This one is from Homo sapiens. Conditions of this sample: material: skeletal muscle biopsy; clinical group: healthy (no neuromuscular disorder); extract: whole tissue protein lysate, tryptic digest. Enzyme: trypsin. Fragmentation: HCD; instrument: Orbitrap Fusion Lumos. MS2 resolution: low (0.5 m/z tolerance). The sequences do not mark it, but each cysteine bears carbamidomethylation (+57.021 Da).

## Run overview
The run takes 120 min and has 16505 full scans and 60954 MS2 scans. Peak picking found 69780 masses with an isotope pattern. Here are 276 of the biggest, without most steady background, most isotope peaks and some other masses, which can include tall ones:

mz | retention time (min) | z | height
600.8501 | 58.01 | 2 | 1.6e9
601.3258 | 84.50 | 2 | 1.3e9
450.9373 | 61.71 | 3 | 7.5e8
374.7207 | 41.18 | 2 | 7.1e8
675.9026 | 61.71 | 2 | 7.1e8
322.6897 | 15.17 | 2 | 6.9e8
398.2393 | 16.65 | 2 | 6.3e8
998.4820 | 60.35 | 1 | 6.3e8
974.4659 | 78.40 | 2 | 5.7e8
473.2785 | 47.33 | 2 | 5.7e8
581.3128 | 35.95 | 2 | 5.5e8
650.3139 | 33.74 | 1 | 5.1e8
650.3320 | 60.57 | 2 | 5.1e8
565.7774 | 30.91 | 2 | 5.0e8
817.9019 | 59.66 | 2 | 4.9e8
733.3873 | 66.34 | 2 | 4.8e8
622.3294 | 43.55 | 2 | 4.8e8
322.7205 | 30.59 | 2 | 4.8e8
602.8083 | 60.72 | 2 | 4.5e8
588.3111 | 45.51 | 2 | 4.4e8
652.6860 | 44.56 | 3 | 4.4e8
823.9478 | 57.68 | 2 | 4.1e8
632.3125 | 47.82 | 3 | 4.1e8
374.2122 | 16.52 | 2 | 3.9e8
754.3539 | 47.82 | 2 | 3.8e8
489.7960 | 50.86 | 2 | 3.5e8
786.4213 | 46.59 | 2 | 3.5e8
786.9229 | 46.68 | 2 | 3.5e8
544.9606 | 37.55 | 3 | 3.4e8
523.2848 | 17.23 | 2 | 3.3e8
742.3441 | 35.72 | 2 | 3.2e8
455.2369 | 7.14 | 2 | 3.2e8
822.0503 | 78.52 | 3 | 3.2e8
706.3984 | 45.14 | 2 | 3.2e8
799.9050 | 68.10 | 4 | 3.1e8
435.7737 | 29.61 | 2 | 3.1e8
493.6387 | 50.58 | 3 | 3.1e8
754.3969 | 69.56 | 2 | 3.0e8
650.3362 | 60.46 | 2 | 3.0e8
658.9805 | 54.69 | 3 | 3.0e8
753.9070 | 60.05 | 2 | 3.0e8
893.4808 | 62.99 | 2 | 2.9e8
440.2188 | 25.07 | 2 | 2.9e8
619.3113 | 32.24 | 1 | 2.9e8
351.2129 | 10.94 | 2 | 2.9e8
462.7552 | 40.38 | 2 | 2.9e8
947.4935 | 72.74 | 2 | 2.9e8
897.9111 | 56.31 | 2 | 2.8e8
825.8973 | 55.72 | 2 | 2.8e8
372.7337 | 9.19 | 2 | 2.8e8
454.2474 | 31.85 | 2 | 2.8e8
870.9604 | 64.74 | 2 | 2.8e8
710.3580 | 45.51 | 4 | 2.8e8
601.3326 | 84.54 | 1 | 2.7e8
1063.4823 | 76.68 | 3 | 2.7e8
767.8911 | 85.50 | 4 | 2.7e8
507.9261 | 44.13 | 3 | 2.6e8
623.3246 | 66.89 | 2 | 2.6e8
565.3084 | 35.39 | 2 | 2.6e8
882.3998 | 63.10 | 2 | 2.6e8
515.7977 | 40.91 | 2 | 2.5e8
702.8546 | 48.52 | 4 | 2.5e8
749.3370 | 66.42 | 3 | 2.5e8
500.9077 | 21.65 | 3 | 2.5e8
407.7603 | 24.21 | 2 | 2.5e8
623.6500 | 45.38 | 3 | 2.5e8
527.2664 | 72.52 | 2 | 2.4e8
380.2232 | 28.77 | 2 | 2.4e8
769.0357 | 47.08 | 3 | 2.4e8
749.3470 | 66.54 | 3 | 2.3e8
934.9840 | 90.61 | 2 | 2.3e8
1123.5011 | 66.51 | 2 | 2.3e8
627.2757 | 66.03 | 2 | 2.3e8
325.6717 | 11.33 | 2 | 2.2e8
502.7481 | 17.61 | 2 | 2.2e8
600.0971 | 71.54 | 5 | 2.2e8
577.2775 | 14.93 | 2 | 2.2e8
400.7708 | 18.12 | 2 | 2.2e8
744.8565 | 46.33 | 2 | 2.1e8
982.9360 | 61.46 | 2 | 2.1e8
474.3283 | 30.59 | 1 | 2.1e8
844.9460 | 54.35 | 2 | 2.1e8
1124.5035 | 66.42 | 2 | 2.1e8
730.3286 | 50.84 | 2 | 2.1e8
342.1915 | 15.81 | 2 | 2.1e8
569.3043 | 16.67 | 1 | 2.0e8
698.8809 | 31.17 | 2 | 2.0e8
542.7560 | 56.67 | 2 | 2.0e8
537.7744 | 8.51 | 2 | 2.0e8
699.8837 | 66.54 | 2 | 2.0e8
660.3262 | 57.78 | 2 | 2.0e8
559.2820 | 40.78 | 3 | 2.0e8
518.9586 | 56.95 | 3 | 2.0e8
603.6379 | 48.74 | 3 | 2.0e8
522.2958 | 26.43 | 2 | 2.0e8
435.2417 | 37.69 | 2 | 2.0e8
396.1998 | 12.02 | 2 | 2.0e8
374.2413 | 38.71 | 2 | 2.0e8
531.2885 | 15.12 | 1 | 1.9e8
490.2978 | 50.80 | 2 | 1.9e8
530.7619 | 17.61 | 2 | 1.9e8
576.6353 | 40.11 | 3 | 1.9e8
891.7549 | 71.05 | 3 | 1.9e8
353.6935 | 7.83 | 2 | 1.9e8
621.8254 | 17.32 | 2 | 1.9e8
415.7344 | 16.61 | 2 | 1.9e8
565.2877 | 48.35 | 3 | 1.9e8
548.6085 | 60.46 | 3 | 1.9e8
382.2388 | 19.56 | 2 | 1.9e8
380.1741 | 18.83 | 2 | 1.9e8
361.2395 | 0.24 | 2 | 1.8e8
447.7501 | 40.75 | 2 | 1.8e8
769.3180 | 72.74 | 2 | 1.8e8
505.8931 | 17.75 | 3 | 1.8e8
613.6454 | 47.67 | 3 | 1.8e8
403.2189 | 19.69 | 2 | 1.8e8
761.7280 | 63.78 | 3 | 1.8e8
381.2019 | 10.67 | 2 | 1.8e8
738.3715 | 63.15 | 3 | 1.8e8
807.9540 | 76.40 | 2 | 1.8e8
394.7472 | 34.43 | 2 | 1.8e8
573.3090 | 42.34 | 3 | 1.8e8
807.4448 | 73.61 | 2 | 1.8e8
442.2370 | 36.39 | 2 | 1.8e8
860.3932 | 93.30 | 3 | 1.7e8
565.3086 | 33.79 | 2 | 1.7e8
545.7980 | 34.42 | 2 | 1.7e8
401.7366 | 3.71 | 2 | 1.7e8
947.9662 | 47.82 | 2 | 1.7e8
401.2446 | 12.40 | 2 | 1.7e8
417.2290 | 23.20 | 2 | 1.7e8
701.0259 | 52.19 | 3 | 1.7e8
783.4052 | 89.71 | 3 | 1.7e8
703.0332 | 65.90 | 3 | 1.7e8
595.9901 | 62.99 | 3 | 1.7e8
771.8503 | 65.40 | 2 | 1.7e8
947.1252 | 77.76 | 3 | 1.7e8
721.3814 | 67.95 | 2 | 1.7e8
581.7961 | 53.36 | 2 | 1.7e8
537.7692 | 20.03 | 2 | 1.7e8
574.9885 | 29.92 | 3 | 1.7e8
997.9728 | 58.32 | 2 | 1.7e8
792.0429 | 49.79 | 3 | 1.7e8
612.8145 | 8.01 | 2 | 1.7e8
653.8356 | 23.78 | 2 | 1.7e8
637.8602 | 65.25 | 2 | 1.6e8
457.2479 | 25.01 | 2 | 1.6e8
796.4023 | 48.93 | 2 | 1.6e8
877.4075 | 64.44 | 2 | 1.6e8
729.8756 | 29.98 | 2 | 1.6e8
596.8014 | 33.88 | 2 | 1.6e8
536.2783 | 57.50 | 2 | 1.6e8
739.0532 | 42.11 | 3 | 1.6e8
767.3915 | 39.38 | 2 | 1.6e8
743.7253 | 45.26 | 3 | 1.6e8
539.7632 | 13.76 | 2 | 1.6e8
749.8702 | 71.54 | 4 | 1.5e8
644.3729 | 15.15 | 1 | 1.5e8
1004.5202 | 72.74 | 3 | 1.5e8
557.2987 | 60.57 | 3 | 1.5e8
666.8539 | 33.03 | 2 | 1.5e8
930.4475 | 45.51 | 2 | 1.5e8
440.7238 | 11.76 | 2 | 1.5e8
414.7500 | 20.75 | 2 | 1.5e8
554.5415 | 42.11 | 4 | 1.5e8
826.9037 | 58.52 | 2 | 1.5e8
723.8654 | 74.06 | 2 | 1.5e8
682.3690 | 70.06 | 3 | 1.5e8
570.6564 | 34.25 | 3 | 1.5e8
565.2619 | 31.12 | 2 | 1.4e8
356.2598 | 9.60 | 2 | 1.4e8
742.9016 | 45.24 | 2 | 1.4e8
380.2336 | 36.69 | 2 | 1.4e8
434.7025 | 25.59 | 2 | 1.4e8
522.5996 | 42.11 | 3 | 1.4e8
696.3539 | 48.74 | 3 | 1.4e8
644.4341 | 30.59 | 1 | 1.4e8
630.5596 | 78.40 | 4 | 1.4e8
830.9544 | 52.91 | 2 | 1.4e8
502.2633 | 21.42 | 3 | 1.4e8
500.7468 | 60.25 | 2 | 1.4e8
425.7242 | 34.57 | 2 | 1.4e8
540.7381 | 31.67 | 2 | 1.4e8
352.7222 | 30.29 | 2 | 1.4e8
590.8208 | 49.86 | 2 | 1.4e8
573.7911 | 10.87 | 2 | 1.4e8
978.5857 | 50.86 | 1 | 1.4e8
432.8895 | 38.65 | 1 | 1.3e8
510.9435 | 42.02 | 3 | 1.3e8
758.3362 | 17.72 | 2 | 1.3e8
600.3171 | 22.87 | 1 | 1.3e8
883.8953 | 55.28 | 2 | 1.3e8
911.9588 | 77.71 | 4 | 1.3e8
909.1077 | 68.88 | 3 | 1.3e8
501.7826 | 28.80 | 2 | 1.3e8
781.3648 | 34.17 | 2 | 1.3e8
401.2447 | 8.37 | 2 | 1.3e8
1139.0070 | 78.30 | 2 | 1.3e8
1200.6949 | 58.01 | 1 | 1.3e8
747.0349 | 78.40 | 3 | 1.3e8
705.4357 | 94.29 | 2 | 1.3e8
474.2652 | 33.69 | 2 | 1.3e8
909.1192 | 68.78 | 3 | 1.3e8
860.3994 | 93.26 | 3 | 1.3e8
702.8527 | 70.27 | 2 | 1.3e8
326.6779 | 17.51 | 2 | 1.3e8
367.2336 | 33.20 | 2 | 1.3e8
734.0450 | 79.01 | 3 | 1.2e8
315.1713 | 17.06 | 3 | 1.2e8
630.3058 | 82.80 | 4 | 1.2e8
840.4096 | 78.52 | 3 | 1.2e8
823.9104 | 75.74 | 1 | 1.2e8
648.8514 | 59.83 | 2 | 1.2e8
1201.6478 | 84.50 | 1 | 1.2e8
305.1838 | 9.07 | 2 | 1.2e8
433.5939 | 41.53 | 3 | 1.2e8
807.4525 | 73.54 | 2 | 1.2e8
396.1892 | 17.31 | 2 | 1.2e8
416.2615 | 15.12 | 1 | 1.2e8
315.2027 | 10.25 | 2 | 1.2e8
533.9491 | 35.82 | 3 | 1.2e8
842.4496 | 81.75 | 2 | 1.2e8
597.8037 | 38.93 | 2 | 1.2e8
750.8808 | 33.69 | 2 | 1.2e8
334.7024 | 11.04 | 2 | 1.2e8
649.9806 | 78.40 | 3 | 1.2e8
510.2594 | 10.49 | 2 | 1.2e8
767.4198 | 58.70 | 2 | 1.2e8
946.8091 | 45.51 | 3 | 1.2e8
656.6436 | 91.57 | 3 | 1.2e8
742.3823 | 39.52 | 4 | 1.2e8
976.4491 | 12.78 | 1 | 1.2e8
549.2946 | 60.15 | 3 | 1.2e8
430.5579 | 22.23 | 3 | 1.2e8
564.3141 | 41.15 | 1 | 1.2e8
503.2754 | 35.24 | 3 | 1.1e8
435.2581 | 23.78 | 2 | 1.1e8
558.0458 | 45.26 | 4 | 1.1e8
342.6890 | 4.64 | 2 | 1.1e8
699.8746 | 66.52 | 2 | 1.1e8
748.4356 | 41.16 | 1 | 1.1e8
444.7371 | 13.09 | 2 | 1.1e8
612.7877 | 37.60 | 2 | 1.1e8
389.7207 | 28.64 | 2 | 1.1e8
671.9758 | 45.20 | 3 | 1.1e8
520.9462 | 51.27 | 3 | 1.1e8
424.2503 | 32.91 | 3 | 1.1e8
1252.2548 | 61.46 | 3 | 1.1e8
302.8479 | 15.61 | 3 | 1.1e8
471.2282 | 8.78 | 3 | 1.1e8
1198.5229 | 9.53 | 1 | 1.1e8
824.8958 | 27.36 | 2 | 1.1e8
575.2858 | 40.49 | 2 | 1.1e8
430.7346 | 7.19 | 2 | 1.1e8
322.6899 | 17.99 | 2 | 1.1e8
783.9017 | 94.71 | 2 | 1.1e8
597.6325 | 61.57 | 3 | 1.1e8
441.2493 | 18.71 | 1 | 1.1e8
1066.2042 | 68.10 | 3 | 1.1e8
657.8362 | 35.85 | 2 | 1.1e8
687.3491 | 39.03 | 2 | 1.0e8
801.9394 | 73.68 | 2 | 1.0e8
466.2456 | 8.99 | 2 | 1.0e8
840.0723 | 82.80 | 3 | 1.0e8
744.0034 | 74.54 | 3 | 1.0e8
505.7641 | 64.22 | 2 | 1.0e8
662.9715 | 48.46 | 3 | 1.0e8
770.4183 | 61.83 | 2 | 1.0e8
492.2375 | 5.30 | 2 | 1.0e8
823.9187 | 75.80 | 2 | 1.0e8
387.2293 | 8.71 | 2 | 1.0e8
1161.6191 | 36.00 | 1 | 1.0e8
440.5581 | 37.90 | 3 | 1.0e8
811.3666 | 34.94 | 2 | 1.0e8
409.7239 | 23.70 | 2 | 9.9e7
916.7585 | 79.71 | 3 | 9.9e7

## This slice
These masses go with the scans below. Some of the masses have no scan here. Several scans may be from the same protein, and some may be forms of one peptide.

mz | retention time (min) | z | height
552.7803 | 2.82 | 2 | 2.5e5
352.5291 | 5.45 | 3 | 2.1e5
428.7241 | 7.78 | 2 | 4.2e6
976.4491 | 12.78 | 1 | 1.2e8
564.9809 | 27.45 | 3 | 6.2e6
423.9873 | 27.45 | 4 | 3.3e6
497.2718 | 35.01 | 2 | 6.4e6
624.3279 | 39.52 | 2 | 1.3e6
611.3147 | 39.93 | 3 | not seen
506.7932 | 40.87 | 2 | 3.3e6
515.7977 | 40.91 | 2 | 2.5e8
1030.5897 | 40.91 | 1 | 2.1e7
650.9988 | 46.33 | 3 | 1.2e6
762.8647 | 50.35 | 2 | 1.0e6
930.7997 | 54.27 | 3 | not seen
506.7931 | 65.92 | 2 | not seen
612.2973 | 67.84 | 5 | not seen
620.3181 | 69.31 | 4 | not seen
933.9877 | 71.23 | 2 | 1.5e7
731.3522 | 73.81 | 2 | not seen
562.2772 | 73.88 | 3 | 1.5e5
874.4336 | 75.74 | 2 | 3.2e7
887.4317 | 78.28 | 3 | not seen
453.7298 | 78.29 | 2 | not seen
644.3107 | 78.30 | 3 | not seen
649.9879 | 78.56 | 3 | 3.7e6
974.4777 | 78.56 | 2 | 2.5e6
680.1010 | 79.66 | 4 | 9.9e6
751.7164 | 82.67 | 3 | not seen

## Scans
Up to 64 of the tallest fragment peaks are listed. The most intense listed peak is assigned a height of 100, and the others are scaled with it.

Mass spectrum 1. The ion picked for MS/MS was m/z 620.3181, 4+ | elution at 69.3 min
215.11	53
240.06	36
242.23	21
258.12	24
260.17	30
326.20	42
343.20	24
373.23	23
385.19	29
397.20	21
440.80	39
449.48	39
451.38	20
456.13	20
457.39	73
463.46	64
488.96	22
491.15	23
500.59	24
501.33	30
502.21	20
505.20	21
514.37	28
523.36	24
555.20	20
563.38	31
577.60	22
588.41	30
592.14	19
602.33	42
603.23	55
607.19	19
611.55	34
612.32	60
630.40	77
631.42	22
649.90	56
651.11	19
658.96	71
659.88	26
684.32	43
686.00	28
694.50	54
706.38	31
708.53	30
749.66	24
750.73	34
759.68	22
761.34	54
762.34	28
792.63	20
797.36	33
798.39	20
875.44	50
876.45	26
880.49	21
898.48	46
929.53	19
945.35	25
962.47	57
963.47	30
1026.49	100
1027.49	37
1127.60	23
Top hit: EKSEFKLELDD(-18.01)VTSNMEQIIK - very weak, 30% / EKSEFKLELD(-18.01)DVTSNMEQIIK - very weak, 30% / EKSEFKLE(-18.01)LDDVTSNMEQIIK - very weak, 15% / EKSEFKLELDDVT(-18.01)SNMEQIIK - very weak, 10%
The site of the modification is ambiguous.
From: Myosin-7 (MYH7, P12883) (or a close relative), if the peptide is right
Fragments explained for the leading candidate:
- 240.06: b2-H2O
- 258.12: b2
- 260.17: y2
- 373.23: y3
- 456.13: b4-H2O
- 501.33: y4
- 603.23: b5-H2O
- 630.40: y5
- 631.42: y5 isotope
- 658.96: b11 2+
- 708.53: b12 2+
- 761.34: y6
- 762.34: y6 isotope
- 875.44: y7
- 876.45: y7 isotope
- 929.53: y16 2+
- 962.47: y8
- 963.47: y8 isotope

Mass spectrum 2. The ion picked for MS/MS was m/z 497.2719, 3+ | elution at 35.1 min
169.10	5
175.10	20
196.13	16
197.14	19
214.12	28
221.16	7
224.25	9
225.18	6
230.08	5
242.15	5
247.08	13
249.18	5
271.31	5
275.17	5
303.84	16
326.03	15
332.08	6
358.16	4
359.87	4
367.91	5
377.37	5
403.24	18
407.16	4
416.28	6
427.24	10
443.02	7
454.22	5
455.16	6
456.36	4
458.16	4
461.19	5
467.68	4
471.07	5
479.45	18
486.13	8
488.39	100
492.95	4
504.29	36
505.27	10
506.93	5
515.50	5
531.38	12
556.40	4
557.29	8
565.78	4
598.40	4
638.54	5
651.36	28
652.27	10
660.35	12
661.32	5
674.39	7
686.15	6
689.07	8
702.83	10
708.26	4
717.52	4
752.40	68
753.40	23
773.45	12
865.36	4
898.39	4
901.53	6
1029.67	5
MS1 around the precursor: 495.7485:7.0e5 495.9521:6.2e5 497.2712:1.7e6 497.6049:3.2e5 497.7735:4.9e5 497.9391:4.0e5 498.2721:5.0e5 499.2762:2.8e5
Top hit: LTYT(-18.01)QQLEDLKR - moderate, 70% / LT(-18.01)YTQQLEDLKR - very weak, 20%
The site of the modification is ambiguous.
From: Myosin-7 (MYH7, P12883)
Fragments explained for the leading candidate:
- 175.10: y1
- 197.14: b2-H2O
- 416.28: y3
- 461.19: b4
- 515.50: y8 2+
- 531.38: y4
- 638.54: y10 2+
- 660.35: y5
- 661.32: y5 isotope
- 689.07: y11 2+
- 717.52: b6
- 773.45: y6
- 901.53: y7
- 1029.67: y8

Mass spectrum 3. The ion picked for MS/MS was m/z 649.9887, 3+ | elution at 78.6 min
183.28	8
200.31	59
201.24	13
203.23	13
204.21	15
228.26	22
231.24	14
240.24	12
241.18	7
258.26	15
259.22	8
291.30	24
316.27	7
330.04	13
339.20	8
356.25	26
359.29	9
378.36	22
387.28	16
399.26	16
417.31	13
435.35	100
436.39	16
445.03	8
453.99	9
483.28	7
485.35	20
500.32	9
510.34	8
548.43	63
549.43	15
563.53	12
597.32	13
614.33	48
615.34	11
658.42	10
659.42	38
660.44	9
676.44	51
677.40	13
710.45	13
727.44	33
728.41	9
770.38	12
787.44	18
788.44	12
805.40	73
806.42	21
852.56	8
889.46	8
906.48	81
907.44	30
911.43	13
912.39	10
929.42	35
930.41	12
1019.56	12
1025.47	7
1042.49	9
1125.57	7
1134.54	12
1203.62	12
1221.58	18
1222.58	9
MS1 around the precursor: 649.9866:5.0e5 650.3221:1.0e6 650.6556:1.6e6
Top hit: NLQEEISDLTEQLGSSGK - very strong, 99%
From: Myosin-7 (MYH7, P12883)
Peaks accounted for:
- 200.31: a2
- 204.21: y2
- 228.26: b2
- 291.30: y3
- 356.25: b3
- 378.36: y4
- 417.31: y5-H2O
- 435.35: y5
- 436.39: y5 isotope
- 453.99: y9 2+
- 485.35: b4
- 510.34: y10 2+
- 548.43: y6
- 549.43: y6 isotope
- 563.53: b10-H2O 2+
- 597.32: b5-NH3
- 614.33: b5
- 615.34: b5 isotope
- 658.42: y7-H2O
- 676.44: y7
- 677.40: y7 isotope
- 710.45: b6-NH3
- 727.44: b6
- 728.41: b6 isotope
- 787.44: y8-H2O
- 788.44: y8-H2O isotope
- 805.40: y8
- 806.42: y8 isotope
- 889.46: y9-NH3
- 906.48: y9
- 907.44: y9 isotope
- 911.43: b8-H2O
- 912.39: b8-H2O isotope
- 929.42: b8
- 930.41: b8 isotope
- 1019.56: y10
- 1025.47: b9-NH3
- 1042.49: b9
- 1125.57: b10-H2O
- 1134.54: y11
- 1221.58: y12
- 1222.58: y12 isotope

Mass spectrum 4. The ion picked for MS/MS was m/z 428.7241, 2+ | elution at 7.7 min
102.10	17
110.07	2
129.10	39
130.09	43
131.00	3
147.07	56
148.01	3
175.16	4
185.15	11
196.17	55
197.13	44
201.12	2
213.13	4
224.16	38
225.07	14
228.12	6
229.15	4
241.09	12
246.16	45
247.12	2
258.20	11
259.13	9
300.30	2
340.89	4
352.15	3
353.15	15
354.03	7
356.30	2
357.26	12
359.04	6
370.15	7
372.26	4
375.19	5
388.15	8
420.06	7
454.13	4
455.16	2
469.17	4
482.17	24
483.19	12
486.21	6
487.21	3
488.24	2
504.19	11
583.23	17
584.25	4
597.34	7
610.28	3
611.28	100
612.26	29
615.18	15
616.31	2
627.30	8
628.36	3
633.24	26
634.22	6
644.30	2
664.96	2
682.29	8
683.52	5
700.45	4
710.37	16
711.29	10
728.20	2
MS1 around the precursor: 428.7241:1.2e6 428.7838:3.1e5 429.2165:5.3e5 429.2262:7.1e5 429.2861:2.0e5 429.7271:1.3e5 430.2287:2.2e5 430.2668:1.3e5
Top hit: QLE(-18.01)EEVK - weak, 40% / QLEEE(-18.01)VK - very weak, 25% / QLEE(-18.01)EVK - very weak, 20%
The site of the modification is ambiguous.
From: Myosin-7 (MYH7, P12883) (or a close relative)
Fragments explained for the leading candidate:
- 129.10: y1-H2O
- 130.09: y1-NH3
- 147.07: y1
- 224.16: b2-H2O
- 228.12: y2-H2O
- 246.16: y2
- 353.15: b3
- 357.26: y3-H2O
- 375.19: y3
- 482.17: b4
- 486.21: y4-H2O
- 504.19: y4
- 583.23: a5
- 597.34: y5-H2O
- 611.28: b5
- 612.26: b5 isotope
- 615.18: y5
- 616.31: y5 isotope
- 682.29: a6
- 710.37: b6 or y6-H2O

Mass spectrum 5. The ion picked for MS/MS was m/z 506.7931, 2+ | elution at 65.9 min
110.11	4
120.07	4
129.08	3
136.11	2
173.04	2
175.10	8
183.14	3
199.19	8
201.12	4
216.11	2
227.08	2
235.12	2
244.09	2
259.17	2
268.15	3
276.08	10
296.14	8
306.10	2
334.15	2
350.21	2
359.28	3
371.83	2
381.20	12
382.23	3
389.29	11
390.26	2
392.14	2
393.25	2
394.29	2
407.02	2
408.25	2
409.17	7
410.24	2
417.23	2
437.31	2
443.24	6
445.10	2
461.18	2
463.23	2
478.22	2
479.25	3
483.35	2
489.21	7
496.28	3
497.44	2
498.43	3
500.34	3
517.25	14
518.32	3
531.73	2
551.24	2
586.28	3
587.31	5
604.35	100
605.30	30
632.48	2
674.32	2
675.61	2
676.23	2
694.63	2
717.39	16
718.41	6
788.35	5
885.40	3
Top hit: E(-18.01)ALISQLTR - moderate, 65%
From: Myosin-7 (MYH7, P12883) (or a close relative), if the peptide is right
Peaks accounted for:
- 175.10: y1
- 183.14: b2
- 268.15: a3
- 276.08: y2
- 296.14: b3
- 359.28: y6 2+
- 381.20: a4
- 389.29: y3
- 390.26: y3 isotope
- 409.17: b4
- 410.24: b4 isotope
- 478.22: b5-H2O
- 496.28: b5
- 500.34: y4-NH3
- 517.25: y4
- 518.32: y4 isotope
- 586.28: y5-H2O
- 587.31: y5-NH3
- 604.35: y5
- 605.30: y5 isotope
- 717.39: y6
- 718.41: y6 isotope

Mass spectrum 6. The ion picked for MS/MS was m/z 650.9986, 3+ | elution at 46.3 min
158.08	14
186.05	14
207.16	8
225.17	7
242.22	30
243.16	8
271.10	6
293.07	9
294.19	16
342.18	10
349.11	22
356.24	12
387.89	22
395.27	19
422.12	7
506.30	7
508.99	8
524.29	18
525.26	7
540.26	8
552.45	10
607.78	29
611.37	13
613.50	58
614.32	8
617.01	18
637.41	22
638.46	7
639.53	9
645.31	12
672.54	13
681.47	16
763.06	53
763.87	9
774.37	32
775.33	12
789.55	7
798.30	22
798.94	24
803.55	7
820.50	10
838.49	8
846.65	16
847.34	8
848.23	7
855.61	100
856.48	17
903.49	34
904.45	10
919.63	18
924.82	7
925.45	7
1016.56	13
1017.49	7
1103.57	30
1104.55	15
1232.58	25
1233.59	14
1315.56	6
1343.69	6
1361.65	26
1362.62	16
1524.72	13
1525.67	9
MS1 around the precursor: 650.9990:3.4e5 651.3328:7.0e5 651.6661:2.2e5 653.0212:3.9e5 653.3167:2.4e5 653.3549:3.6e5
Top hit: LKNAYEESLEHLETFK - very strong, 99%
From: Myosin-7 (MYH7, P12883) (or a close relative)
Peaks accounted for:
- 225.17: b2-NH3
- 242.22: b2
- 294.19: y2
- 356.24: b3
- 387.89: y6 2+
- 395.27: y3
- 506.30: y4-H2O
- 524.29: y4
- 525.26: y4 isotope
- 552.45: y9 2+
- 613.50: y15 3+
- 617.01: y10 2+
- 637.41: y5
- 638.46: y5 isotope
- 645.31: p-H2O 3+
- 672.54: y11-H2O 2+
- 681.47: y11 2+
- 763.06: y12 2+
- 774.37: y6
- 775.33: y6 isotope
- 789.55: y13-H2O 2+
- 798.30: y13 2+
- 820.50: b14-H2O 2+ or a7
- 846.65: y14-H2O 2+
- 855.61: y14 2+
- 903.49: y7
- 904.45: y7 isotope
- 919.63: y15 2+
- 1016.56: y8
- 1017.49: y8 isotope
- 1103.57: y9
- 1104.55: y9 isotope
- 1232.58: y10
- 1233.59: y10 isotope
- 1343.69: y11-H2O
- 1361.65: y11
- 1362.62: y11 isotope
- 1524.72: y12
- 1525.67: y12 isotope

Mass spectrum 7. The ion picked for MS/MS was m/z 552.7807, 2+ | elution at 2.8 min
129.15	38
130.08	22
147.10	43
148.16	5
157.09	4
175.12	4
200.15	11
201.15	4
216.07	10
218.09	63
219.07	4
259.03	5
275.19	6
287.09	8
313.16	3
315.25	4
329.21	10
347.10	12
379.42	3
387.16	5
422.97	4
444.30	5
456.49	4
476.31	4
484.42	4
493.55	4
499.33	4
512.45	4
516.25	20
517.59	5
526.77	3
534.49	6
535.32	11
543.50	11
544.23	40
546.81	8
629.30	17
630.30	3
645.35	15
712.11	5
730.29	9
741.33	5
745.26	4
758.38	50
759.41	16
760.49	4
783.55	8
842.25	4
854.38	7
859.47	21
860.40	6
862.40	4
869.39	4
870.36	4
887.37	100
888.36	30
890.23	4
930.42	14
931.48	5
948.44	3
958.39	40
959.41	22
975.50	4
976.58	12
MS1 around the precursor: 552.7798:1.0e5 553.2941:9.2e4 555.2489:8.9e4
Top hit: RTEELEEAK - very strong, 99%
From: Myosin-7 (MYH7, P12883) (or a close relative)
Peaks accounted for:
- 129.15: a1
- 147.10: y1
- 200.15: y2-H2O
- 218.09: y2
- 329.21: y3-H2O
- 347.10: y3
- 387.16: b3
- 476.31: y4
- 516.25: b4
- 544.23: p-H2O 2+
- 629.30: b5
- 630.30: b5 isotope
- 741.33: b6-NH3
- 758.38: b6
- 759.41: b6 isotope
- 869.39: b7-H2O
- 870.36: b7-NH3
- 887.37: b7
- 888.36: b7 isotope
- 930.42: y8-H2O or a8
- 948.44: y8
- 958.39: b8
- 959.41: b8 isotope

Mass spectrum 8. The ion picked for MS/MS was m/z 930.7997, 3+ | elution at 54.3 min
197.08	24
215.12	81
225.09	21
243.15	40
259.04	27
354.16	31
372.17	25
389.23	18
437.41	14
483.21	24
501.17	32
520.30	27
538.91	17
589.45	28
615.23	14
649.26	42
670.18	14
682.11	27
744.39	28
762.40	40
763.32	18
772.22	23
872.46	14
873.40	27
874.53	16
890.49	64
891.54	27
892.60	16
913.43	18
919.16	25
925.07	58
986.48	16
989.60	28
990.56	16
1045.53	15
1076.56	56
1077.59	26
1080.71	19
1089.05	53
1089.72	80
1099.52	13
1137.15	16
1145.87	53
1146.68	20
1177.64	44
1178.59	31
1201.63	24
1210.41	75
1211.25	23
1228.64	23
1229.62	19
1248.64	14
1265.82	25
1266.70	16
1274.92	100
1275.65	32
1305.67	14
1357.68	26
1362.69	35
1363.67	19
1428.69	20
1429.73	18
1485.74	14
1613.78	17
Top hit: ELEEISERLEEAGGATSVQIEMNKK - very strong, 99%
From: Myosin-7 (MYH7, P12883) (or a close relative)
Peaks accounted for:
- 215.12: a2
- 225.09: b2-H2O
- 243.15: b2
- 354.16: b3-H2O
- 372.17: b3
- 389.23: y3
- 483.21: b4-H2O
- 501.17: b4
- 520.30: y4
- 538.91: y9 2+
- 589.45: y10 2+
- 649.26: y5
- 682.11: y13 2+
- 744.39: y6-H2O
- 762.40: y6
- 763.32: y6 isotope
- 772.22: b14 2+
- 872.46: y7-H2O
- 873.40: y7-NH3
- 874.53: y7-NH3 isotope
- 890.49: y7
- 891.54: y7 isotope
- 925.07: p-H2O 3+
- 986.48: b8
- 989.60: y8
- 990.56: y8 isotope
- 1045.53: y19 2+
- 1076.56: y9
- 1077.59: y9 isotope
- 1089.05: y20 2+
- 1099.52: b9
- 1145.87: y21 2+
- 1177.64: y10
- 1178.59: y10 isotope
- 1210.41: y22 2+
- 1228.64: b10
- 1229.62: b10 isotope
- 1248.64: y11
- 1265.82: y23-H2O 2+
- 1274.92: y23 2+
- 1305.67: y12
- 1357.68: b11
- 1362.69: y13
- 1363.67: y13 isotope
- 1428.69: b12
- 1429.73: b12 isotope
- 1485.74: b13
- 1613.78: b15

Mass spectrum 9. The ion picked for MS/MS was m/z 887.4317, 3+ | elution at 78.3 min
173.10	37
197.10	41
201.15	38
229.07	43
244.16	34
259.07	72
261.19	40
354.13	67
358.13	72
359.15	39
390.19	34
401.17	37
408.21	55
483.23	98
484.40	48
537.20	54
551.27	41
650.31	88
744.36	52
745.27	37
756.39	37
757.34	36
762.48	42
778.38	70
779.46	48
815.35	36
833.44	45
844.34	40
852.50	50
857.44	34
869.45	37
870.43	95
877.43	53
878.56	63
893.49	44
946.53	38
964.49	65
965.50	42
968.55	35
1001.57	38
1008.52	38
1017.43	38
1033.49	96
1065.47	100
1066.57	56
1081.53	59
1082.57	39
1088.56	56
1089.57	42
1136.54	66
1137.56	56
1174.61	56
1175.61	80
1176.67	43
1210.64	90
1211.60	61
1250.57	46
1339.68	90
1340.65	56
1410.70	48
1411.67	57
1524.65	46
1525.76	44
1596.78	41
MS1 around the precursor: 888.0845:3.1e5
Top hit: ELE(-18.01)EISERLEEAGGATSVQIEM(+15.99)NK - very weak, 30% / E(-18.01)LEEISERLEEAGGATSVQIEM(+15.99)NK - very weak, 30% / ELEE(-18.01)ISERLEEAGGATSVQIEM(+15.99)NK - very weak, 25%
The site of the modification is ambiguous.
From: Myosin-7 (MYH7, P12883) (or a close relative)
Fragments explained for the leading candidate:
- 261.19: y2
- 354.13: b3
- 390.19: y3-H2O
- 408.21: y3
- 483.23: b4
- 537.20: y4
- 650.31: y5
- 778.38: y6
- 877.43: y7
- 964.49: y8
- 965.50: y8 isotope
- 968.55: b8
- 1033.49: y19 2+
- 1065.47: y9
- 1066.57: y9 isotope
- 1081.53: b9
- 1082.57: b9 isotope
- 1136.54: y10
- 1137.56: y10 isotope
- 1210.64: b10
- 1211.60: b10 isotope
- 1250.57: y12
- 1339.68: b11
- 1340.65: b11 isotope
- 1410.70: b12
- 1524.65: b14
- 1525.76: b14 isotope

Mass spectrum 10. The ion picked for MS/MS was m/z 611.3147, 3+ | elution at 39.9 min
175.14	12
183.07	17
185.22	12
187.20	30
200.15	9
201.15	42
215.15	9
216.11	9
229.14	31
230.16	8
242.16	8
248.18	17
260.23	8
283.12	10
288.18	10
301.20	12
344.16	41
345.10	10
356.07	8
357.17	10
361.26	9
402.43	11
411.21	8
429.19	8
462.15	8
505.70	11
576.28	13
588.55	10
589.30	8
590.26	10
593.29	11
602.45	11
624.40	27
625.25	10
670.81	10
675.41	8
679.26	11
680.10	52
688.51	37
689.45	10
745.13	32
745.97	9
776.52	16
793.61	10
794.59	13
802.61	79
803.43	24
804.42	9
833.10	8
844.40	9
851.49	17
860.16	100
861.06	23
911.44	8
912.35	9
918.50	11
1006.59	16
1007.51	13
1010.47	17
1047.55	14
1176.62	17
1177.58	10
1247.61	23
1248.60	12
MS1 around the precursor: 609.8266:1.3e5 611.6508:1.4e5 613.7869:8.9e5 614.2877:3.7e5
Top hit: LDDLQAEEDKVNTLTK - very strong, 99%
From: Myosin-7 (MYH7, P12883) (or a close relative)
Peaks accounted for:
- 201.15: a2
- 229.14: b2
- 248.18: y2
- 344.16: b3
- 361.26: y3
- 402.43: y7 2+
- 429.19: a4
- 462.15: y4
- 576.28: y5
- 589.30: y10 2+
- 624.40: y11 2+
- 675.41: y6
- 688.51: y12 2+
- 745.13: y13 2+
- 802.61: y14 2+
- 860.16: y15 2+
- 918.50: y8
- 1047.55: y9
- 1176.62: y10
- 1177.58: y10 isotope
- 1247.61: y11
- 1248.60: y11 isotope

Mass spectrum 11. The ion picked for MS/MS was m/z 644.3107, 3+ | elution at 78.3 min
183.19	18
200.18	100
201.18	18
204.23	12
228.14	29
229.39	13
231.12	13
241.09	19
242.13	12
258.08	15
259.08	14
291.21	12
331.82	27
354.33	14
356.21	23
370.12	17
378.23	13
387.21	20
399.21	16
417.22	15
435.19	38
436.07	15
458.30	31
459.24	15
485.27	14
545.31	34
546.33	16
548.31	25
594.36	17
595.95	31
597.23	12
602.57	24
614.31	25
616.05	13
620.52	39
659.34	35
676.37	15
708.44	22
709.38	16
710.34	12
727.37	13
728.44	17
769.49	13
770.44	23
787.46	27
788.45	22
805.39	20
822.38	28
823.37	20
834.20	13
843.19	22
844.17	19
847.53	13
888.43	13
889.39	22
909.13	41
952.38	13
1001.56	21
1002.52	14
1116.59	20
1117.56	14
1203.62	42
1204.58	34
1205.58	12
Top hit: unknown

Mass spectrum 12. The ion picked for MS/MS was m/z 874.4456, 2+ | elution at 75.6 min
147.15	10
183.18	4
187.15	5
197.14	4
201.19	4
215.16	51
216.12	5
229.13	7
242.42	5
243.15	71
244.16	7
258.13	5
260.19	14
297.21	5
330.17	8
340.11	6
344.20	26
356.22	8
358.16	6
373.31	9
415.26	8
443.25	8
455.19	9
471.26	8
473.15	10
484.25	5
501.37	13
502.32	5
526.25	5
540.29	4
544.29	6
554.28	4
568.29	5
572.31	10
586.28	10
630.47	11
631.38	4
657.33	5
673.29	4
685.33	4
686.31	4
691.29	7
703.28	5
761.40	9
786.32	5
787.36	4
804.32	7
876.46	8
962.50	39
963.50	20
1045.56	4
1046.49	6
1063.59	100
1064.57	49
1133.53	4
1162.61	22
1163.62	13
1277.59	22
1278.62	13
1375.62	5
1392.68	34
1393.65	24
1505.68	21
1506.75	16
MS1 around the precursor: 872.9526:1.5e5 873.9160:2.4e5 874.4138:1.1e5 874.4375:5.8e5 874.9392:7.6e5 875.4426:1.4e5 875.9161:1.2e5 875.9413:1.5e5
Top hit: LELDDVTSNMEQIIK - very strong, 99%
From: Myosin-7 (MYH7, P12883) (or a close relative)
Peaks accounted for:
- 147.15: y1
- 215.16: a2
- 243.15: b2
- 260.19: y2
- 356.22: b3
- 373.31: y3
- 443.25: a4
- 471.26: b4
- 484.25: y4-NH3
- 501.37: y4
- 502.32: y4 isotope
- 568.29: b5-H2O
- 586.28: b5
- 630.47: y5
- 631.38: y5 isotope
- 657.33: a6
- 685.33: b6
- 761.40: y6
- 786.32: b7
- 962.50: y8
- 963.50: y8 isotope
- 1045.56: y9-H2O
- 1046.49: y9-NH3
- 1063.59: y9
- 1064.57: y9 isotope
- 1162.61: y10
- 1163.62: y10 isotope
- 1277.59: y11
- 1278.62: y11 isotope
- 1392.68: y12
- 1393.65: y12 isotope
- 1505.68: y13
- 1506.75: y13 isotope

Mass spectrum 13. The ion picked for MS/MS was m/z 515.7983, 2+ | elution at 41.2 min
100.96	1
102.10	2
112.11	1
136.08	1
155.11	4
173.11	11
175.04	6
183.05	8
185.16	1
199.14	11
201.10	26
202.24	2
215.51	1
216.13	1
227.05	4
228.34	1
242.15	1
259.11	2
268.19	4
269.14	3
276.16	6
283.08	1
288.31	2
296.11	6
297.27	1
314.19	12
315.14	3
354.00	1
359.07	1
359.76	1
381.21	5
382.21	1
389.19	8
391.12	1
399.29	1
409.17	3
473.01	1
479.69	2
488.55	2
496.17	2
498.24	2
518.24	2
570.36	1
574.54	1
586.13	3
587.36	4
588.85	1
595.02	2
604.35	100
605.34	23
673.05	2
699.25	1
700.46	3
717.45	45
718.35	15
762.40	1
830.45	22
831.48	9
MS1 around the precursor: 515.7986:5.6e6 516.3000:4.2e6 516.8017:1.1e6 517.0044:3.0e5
Top hit: EALISQLTR - very strong, 99%
From: Myosin-7 (MYH7, P12883) (or a close relative)
Peaks accounted for:
- 173.11: a2
- 175.04: y1
- 183.05: b2-H2O
- 201.10: b2
- 276.16: y2
- 296.11: b3-H2O
- 314.19: b3
- 389.19: y3
- 409.17: b4-H2O
- 587.36: y5-NH3
- 604.35: y5
- 605.34: y5 isotope
- 700.46: y6-NH3
- 717.45: y6
- 718.35: y6 isotope
- 830.45: y7
- 831.48: y7 isotope

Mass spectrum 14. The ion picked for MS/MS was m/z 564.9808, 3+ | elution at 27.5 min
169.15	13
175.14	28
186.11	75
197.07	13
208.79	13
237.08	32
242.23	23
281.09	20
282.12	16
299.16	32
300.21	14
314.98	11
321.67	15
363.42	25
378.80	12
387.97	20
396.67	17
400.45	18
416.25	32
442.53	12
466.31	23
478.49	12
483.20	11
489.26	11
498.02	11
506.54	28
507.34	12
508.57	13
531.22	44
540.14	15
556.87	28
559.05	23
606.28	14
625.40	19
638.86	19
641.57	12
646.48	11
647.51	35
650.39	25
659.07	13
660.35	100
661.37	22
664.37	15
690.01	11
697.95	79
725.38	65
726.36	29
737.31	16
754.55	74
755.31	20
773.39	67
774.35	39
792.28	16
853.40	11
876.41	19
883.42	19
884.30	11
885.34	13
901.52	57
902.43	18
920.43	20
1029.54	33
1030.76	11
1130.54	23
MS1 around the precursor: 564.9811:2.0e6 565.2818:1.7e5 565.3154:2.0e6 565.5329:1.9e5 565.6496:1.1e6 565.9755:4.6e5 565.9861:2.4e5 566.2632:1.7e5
Top hit: GKLTYTQQLEDLKR - very strong, 99%
From: Myosin-7 (MYH7, P12883)
Peaks accounted for:
- 175.14: y1
- 186.11: b2
- 208.79: y3 2+
- 299.16: b3
- 396.67: b7 2+
- 416.25: y3
- 531.22: y4
- 559.05: p-H2O 3+
- 647.51: y10 2+
- 660.35: y5
- 661.37: y5 isotope
- 664.37: b6
- 697.95: y11 2+
- 754.55: y12 2+
- 773.39: y6
- 774.35: y6 isotope
- 883.42: y7-H2O
- 884.30: y7-H2O isotope
- 901.52: y7
- 902.43: y7 isotope
- 920.43: b8
- 1029.54: y8
- 1130.54: y9

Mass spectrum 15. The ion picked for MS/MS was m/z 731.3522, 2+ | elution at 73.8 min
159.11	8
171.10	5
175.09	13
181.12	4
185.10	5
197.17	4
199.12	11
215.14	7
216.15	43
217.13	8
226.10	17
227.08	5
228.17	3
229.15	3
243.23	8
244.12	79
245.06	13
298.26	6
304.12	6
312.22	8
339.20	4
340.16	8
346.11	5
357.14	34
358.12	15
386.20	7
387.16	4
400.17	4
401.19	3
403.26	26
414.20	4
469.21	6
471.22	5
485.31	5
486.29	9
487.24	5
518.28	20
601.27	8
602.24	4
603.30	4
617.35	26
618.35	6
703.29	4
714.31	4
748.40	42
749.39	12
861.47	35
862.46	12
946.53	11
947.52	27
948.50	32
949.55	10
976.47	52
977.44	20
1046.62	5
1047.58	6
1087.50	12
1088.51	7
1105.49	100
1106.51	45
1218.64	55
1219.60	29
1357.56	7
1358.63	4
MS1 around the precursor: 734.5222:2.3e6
Top hit: NEIEDLMVDVER - very strong, 99%
From: Myosin-7 (MYH7, P12883) (or a close relative)
Peaks accounted for:
- 175.09: y1
- 216.15: a2
- 226.10: b2-H2O
- 244.12: b2
- 304.12: y2
- 339.20: b3-H2O
- 340.16: b3-NH3
- 357.14: b3
- 386.20: y3-NH3
- 403.26: y3
- 469.21: b4-NH3
- 486.29: b4
- 518.28: y4
- 601.27: b5
- 602.24: b5 isotope
- 617.35: y5
- 618.35: y5 isotope
- 714.31: b6
- 748.40: y6
- 749.39: y6 isotope
- 861.47: y7
- 862.46: y7 isotope
- 976.47: y8
- 977.44: y8 isotope
- 1087.50: y9-H2O
- 1105.49: y9
- 1106.51: y9 isotope
- 1218.64: y10
- 1219.60: y10 isotope

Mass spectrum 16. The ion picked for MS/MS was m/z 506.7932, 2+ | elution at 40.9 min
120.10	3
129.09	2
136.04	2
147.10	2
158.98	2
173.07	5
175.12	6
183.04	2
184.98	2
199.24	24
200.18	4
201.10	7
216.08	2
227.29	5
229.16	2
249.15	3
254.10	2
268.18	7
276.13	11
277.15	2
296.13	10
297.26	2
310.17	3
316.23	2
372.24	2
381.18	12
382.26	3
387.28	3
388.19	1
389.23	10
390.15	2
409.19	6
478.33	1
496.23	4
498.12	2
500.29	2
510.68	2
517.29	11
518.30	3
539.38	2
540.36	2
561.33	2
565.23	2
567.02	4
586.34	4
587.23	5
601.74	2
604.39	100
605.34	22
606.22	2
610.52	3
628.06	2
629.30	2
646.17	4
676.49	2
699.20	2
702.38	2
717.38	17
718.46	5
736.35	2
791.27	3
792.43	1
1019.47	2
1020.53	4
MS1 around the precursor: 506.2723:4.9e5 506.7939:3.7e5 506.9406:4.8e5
Relative to scan 13, this peptide measures about 18.01 Da lighter. Shared peaks include that scan's y1, y2, y3, y5 and y6. Moved by the same mass: that scan's b3 to 296.13.
Top hit: E(-18.01)ALISQLTR - weak, 60%
From: Myosin-7 (MYH7, P12883) (or a close relative), if the peptide is right
Peaks accounted for:
- 175.12: y1
- 268.18: a3
- 276.13: y2
- 296.13: b3
- 381.18: a4
- 389.23: y3
- 390.15: y3 isotope
- 409.19: b4
- 496.23: b5
- 517.29: y4
- 518.30: y4 isotope
- 586.34: y5-H2O
- 587.23: y5-NH3
- 604.39: y5
- 605.34: y5 isotope
- 717.38: y6
- 718.46: y6 isotope

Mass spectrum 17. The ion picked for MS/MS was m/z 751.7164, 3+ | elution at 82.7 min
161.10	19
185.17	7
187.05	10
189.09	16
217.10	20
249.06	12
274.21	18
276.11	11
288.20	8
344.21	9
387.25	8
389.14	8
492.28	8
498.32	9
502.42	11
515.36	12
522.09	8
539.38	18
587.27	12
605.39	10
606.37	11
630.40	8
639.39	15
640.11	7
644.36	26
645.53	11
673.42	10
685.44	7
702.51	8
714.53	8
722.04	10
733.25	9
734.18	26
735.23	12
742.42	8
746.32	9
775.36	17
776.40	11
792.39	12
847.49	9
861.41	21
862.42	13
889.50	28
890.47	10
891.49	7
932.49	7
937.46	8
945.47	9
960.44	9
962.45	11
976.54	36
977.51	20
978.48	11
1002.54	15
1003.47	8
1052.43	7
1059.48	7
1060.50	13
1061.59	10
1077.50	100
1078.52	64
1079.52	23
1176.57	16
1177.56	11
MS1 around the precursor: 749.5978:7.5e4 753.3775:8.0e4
Top hit: not identified

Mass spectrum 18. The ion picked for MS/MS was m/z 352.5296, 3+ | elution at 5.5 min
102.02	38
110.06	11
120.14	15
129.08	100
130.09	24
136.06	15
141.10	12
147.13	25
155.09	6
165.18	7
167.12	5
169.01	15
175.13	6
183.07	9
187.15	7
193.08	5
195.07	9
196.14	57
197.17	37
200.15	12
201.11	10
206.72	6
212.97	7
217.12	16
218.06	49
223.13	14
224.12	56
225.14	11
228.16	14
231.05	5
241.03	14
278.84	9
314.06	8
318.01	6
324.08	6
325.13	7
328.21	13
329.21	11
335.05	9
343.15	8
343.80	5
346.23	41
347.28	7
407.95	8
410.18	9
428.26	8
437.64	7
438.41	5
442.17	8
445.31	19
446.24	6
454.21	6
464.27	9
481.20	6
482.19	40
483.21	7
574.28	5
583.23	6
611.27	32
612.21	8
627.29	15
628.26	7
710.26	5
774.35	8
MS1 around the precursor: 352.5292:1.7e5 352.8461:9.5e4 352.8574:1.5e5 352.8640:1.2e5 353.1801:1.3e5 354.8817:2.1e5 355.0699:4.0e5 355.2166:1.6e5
Top hit: QLEEE(-18.01)VKAK - moderate, 65% / QLEE(-18.01)EVKAK - very weak, 15% / QLE(-18.01)EEVKAK - very weak, 10%
The site of the modification is ambiguous.
From: Myosin-7 (MYH7, P12883)
Fragments explained for the leading candidate:
- 129.08: y1-H2O
- 147.13: y1
- 200.15: y2-H2O
- 218.06: y2
- 223.13: y4 2+
- 224.12: b2-H2O
- 278.84: y5 2+
- 328.21: y3-H2O
- 343.15: a3 or y6 2+
- 346.23: y3
- 407.95: y7 2+
- 428.26: y4-NH3
- 445.31: y4
- 464.27: y8 2+
- 482.19: b4-H2O
- 611.27: b5
- 612.21: b5 isotope
- 710.26: b6

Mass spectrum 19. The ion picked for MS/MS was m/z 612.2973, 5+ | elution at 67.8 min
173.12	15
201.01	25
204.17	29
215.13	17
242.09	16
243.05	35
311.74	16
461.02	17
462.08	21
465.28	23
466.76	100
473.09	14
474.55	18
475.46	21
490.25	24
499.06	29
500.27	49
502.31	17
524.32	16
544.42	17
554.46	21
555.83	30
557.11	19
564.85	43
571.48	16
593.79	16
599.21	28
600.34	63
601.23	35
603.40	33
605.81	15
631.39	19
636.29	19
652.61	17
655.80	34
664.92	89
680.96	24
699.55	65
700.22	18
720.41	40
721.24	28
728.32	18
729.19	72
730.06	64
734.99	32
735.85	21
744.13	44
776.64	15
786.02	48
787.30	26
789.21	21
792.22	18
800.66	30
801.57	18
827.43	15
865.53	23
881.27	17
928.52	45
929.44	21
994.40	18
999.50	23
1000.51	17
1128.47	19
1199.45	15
Top hit: KQLEAEKMELQ(+0.98)SALEEAEASLEHEEGK - moderate, 75% / KQLEAEKMELQSALEEAEASLEHEEGK picked at isotope +1 - very weak, 10% / KQ(+0.98)LEAEKMELQSALEEAEASLEHEEGK - very weak, 5%
From: Myosin-7 (MYH7, P12883)
Fragments explained for the leading candidate:
- 204.17: y2
- 462.08: y4
- 500.27: y9 2+
- 544.42: b9 2+
- 564.85: y10 2+
- 599.21: y5
- 600.34: y11 2+
- 664.92: y12 2+
- 699.55: b6
- 728.32: y6
- 729.19: y13 2+
- 786.02: y14 2+
- 787.30: y21 3+
- 827.43: b7
- 928.52: y8
- 999.50: y9
- 1000.51: y9 isotope
- 1128.47: y10
- 1199.45: y11

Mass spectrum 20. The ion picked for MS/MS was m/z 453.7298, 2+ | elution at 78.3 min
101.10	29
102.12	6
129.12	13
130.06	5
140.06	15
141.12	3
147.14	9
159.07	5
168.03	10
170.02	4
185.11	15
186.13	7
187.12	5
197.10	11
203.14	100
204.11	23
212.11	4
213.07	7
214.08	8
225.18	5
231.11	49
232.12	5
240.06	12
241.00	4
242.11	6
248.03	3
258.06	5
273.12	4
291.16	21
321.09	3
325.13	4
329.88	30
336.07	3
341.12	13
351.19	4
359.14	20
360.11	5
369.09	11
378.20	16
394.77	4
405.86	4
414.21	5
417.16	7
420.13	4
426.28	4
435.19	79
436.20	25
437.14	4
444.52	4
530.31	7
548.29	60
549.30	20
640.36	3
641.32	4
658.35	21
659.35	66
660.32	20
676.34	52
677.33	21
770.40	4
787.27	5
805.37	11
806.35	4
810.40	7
Relative to scan 3, the neutral mass is about 1041.50 Da lighter. Recurring here: that scan's y2, y3, y4, y5, y6, y7 and y8.
Top hit: TEQLGSSGK - very strong, 99%
From: Myosin-7 (MYH7, P12883)
Peaks accounted for:
- 129.12: y1-H2O
- 147.14: y1
- 203.14: a2
- 204.11: y2
- 213.07: b2-H2O
- 231.11: b2
- 273.12: y3-H2O
- 291.16: y3
- 329.88: y7-H2O 2+
- 341.12: b3-H2O
- 359.14: b3
- 378.20: y4
- 417.16: y5-H2O
- 435.19: y5
- 436.20: y5 isotope
- 530.31: y6-H2O
- 548.29: y6
- 549.30: y6 isotope
- 658.35: y7-H2O
- 659.35: y7-NH3
- 660.32: y7-NH3 isotope
- 676.34: y7
- 677.33: y7 isotope
- 805.37: y8
- 806.35: y8 isotope

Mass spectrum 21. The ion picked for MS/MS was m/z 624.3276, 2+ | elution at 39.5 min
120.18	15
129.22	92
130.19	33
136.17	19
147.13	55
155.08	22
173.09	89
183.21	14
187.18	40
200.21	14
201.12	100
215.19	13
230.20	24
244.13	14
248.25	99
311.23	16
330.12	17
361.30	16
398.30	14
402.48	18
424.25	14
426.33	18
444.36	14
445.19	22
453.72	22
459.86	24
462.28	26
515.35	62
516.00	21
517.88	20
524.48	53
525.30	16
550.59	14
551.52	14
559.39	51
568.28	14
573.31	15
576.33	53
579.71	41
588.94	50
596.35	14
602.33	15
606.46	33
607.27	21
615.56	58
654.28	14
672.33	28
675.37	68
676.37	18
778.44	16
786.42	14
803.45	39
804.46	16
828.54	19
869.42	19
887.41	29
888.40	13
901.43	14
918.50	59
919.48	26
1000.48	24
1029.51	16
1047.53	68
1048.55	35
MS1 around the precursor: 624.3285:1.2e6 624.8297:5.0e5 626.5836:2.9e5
Against scan 10, this peptide measures about 584.28 Da lighter. The peaks in common include scan 10's y3, y4, y5, y6, y7 2+, y8, y9 and y10 2+.
Top hit: AEEDKVNTLTK - very strong, 99%
From: Myosin-7 (MYH7, P12883) (or a close relative)
Peaks accounted for:
- 147.13: y1
- 173.09: a2
- 201.12: b2
- 248.25: y2
- 330.12: b3
- 361.30: y3
- 402.48: y7 2+
- 444.36: b8 2+ or y4-H2O
- 445.19: b4
- 459.86: y8 2+
- 462.28: y4
- 524.48: y9 2+
- 573.31: b5
- 576.33: y5
- 588.94: y10 2+
- 615.56: p-H2O 2+
- 654.28: b6-H2O
- 672.33: b6
- 675.37: y6
- 676.37: y6 isotope
- 786.42: b7 or y7-NH3
- 803.45: y7
- 804.46: y7 isotope
- 869.42: b8-H2O
- 887.41: b8
- 888.40: b8 isotope
- 918.50: y8
- 919.48: y8 isotope
- 1000.48: b9
- 1029.51: y9-H2O
- 1047.53: y9
- 1048.55: y9 isotope

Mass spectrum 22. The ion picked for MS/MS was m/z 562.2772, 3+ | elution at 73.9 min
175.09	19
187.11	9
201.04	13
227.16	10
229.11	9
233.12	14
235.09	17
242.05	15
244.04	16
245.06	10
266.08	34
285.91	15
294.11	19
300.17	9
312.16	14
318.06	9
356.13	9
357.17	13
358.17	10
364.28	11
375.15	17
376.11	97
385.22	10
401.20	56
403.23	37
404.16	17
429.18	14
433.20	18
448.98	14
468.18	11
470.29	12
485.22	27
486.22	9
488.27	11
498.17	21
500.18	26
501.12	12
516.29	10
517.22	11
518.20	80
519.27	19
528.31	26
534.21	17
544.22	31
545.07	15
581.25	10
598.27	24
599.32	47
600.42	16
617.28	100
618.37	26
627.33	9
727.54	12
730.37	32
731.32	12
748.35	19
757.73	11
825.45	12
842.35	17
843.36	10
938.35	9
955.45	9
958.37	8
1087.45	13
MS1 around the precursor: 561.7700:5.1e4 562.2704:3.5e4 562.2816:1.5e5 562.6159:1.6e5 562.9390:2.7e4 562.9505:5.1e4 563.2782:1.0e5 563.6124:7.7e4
Top hit: no confident match

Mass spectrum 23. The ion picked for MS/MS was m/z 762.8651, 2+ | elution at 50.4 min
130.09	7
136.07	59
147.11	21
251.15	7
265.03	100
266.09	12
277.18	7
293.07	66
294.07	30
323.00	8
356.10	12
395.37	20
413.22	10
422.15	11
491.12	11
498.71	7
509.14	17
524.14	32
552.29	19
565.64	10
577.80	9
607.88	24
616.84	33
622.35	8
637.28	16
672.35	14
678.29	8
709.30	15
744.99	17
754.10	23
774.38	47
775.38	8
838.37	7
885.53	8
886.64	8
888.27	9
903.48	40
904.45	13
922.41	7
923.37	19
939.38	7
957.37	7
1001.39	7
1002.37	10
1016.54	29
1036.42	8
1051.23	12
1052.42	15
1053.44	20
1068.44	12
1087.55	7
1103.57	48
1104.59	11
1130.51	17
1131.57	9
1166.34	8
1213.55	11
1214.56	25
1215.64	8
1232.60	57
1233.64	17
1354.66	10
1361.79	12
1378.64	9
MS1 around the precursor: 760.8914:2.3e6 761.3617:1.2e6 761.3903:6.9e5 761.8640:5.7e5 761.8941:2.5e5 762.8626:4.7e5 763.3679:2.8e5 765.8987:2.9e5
Against scan 6, the neutral mass is about 426.26 Da lighter. Shared peaks include scan 6's y6, y7, y8, y9, y9 2+, y10, y10 2+ and y11.
Top hit: YEESLEHLETFK - very strong, 99%
From: Myosin-7 (MYH7, P12883) (or a close relative)
Peaks accounted for:
- 130.09: y1-NH3
- 147.11: y1
- 265.03: a2
- 277.18: y2-NH3
- 293.07: b2
- 395.37: y3
- 422.15: b3
- 491.12: b4-H2O
- 509.14: b4
- 524.14: y4
- 552.29: y9 2+
- 616.84: y10 2+
- 622.35: b5
- 637.28: y5
- 672.35: y11-H2O 2+
- 754.10: p-H2O 2+
- 774.38: y6
- 775.38: y6 isotope
- 885.53: y7-H2O
- 888.27: b7
- 903.48: y7
- 904.45: y7 isotope
- 1001.39: b8
- 1016.54: y8
- 1103.57: y9
- 1104.59: y9 isotope
- 1130.51: b9
- 1131.57: b9 isotope
- 1213.55: b10-H2O
- 1214.56: y10-H2O
- 1215.64: y10-H2O isotope
- 1232.60: y10
- 1233.64: y10 isotope
- 1361.79: y11
- 1378.64: b11

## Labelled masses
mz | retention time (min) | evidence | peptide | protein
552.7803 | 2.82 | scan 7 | RTEELEEAK | MYH7 (or a close relative)
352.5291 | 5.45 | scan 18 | QLEEE(-18.01)VKAK (site uncertain) | MYH7
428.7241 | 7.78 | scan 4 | QLE(-18.01)EEVK (site uncertain) | MYH7 (or a close relative)
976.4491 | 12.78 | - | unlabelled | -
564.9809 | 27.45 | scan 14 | GKLTYTQQLEDLKR | MYH7
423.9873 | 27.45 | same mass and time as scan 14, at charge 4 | GKLTYTQQLEDLKR | MYH7
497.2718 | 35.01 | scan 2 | LTYT(-18.01)QQLEDLKR (site uncertain) | MYH7
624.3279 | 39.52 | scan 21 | AEEDKVNTLTK | MYH7 (or a close relative)
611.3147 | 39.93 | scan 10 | LDDLQAEEDKVNTLTK | MYH7 (or a close relative)
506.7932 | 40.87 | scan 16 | E(-18.01)ALISQLTR (uncertain) | MYH7 (or a close relative), if the peptide is right
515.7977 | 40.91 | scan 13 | EALISQLTR | MYH7 (or a close relative)
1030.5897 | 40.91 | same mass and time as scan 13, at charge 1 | EALISQLTR | MYH7 (or a close relative)
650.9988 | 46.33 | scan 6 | LKNAYEESLEHLETFK | MYH7 (or a close relative)
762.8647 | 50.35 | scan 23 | YEESLEHLETFK | MYH7 (or a close relative)
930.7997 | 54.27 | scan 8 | ELEEISERLEEAGGATSVQIEMNKK | MYH7 (or a close relative)
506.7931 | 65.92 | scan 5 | E(-18.01)ALISQLTR (uncertain) | MYH7 (or a close relative), if the peptide is right
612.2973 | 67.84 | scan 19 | KQLEAEKMELQ(+0.98)SALEEAEASLEHEEGK (modification uncertain) | MYH7
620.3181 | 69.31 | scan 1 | EKSEFKLELDD(-18.01)VTSNMEQIIK (only a guess) | MYH7 (or a close relative), if the peptide is right
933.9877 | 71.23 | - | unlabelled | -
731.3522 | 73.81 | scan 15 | NEIEDLMVDVER | MYH7 (or a close relative)
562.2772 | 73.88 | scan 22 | unlabelled | -
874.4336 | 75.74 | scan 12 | LELDDVTSNMEQIIK | MYH7 (or a close relative)
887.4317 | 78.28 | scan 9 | ELE(-18.01)EISERLEEAGGATSVQIEM(+15.99)NK (site uncertain) | MYH7 (or a close relative)
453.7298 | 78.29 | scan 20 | TEQLGSSGK | MYH7
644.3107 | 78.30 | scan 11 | unlabelled | -
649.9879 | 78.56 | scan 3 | NLQEEISDLTEQLGSSGK | MYH7
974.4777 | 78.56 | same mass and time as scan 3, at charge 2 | NLQEEISDLTEQLGSSGK | MYH7
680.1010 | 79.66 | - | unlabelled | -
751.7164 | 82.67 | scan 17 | unlabelled | -

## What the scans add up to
- Scans 2, 3, 4, 6, 7, 8, 9, 10, 12, 13, 14, 15, 18, 19, 20, 21 and 23: 17 peptides of Myosin-7 (MYH7, P12883). These scans cover residues 1007-1022, 1142-1166, 1226-1240, 1295-1326, 1382-1390, 1423-1434, 1484-1499, 1504-1521 and 1531-1557 of its 1935 residues. 11 of the peptides could also come from a close relative. Scans 1, 5 and 16 may belong here too.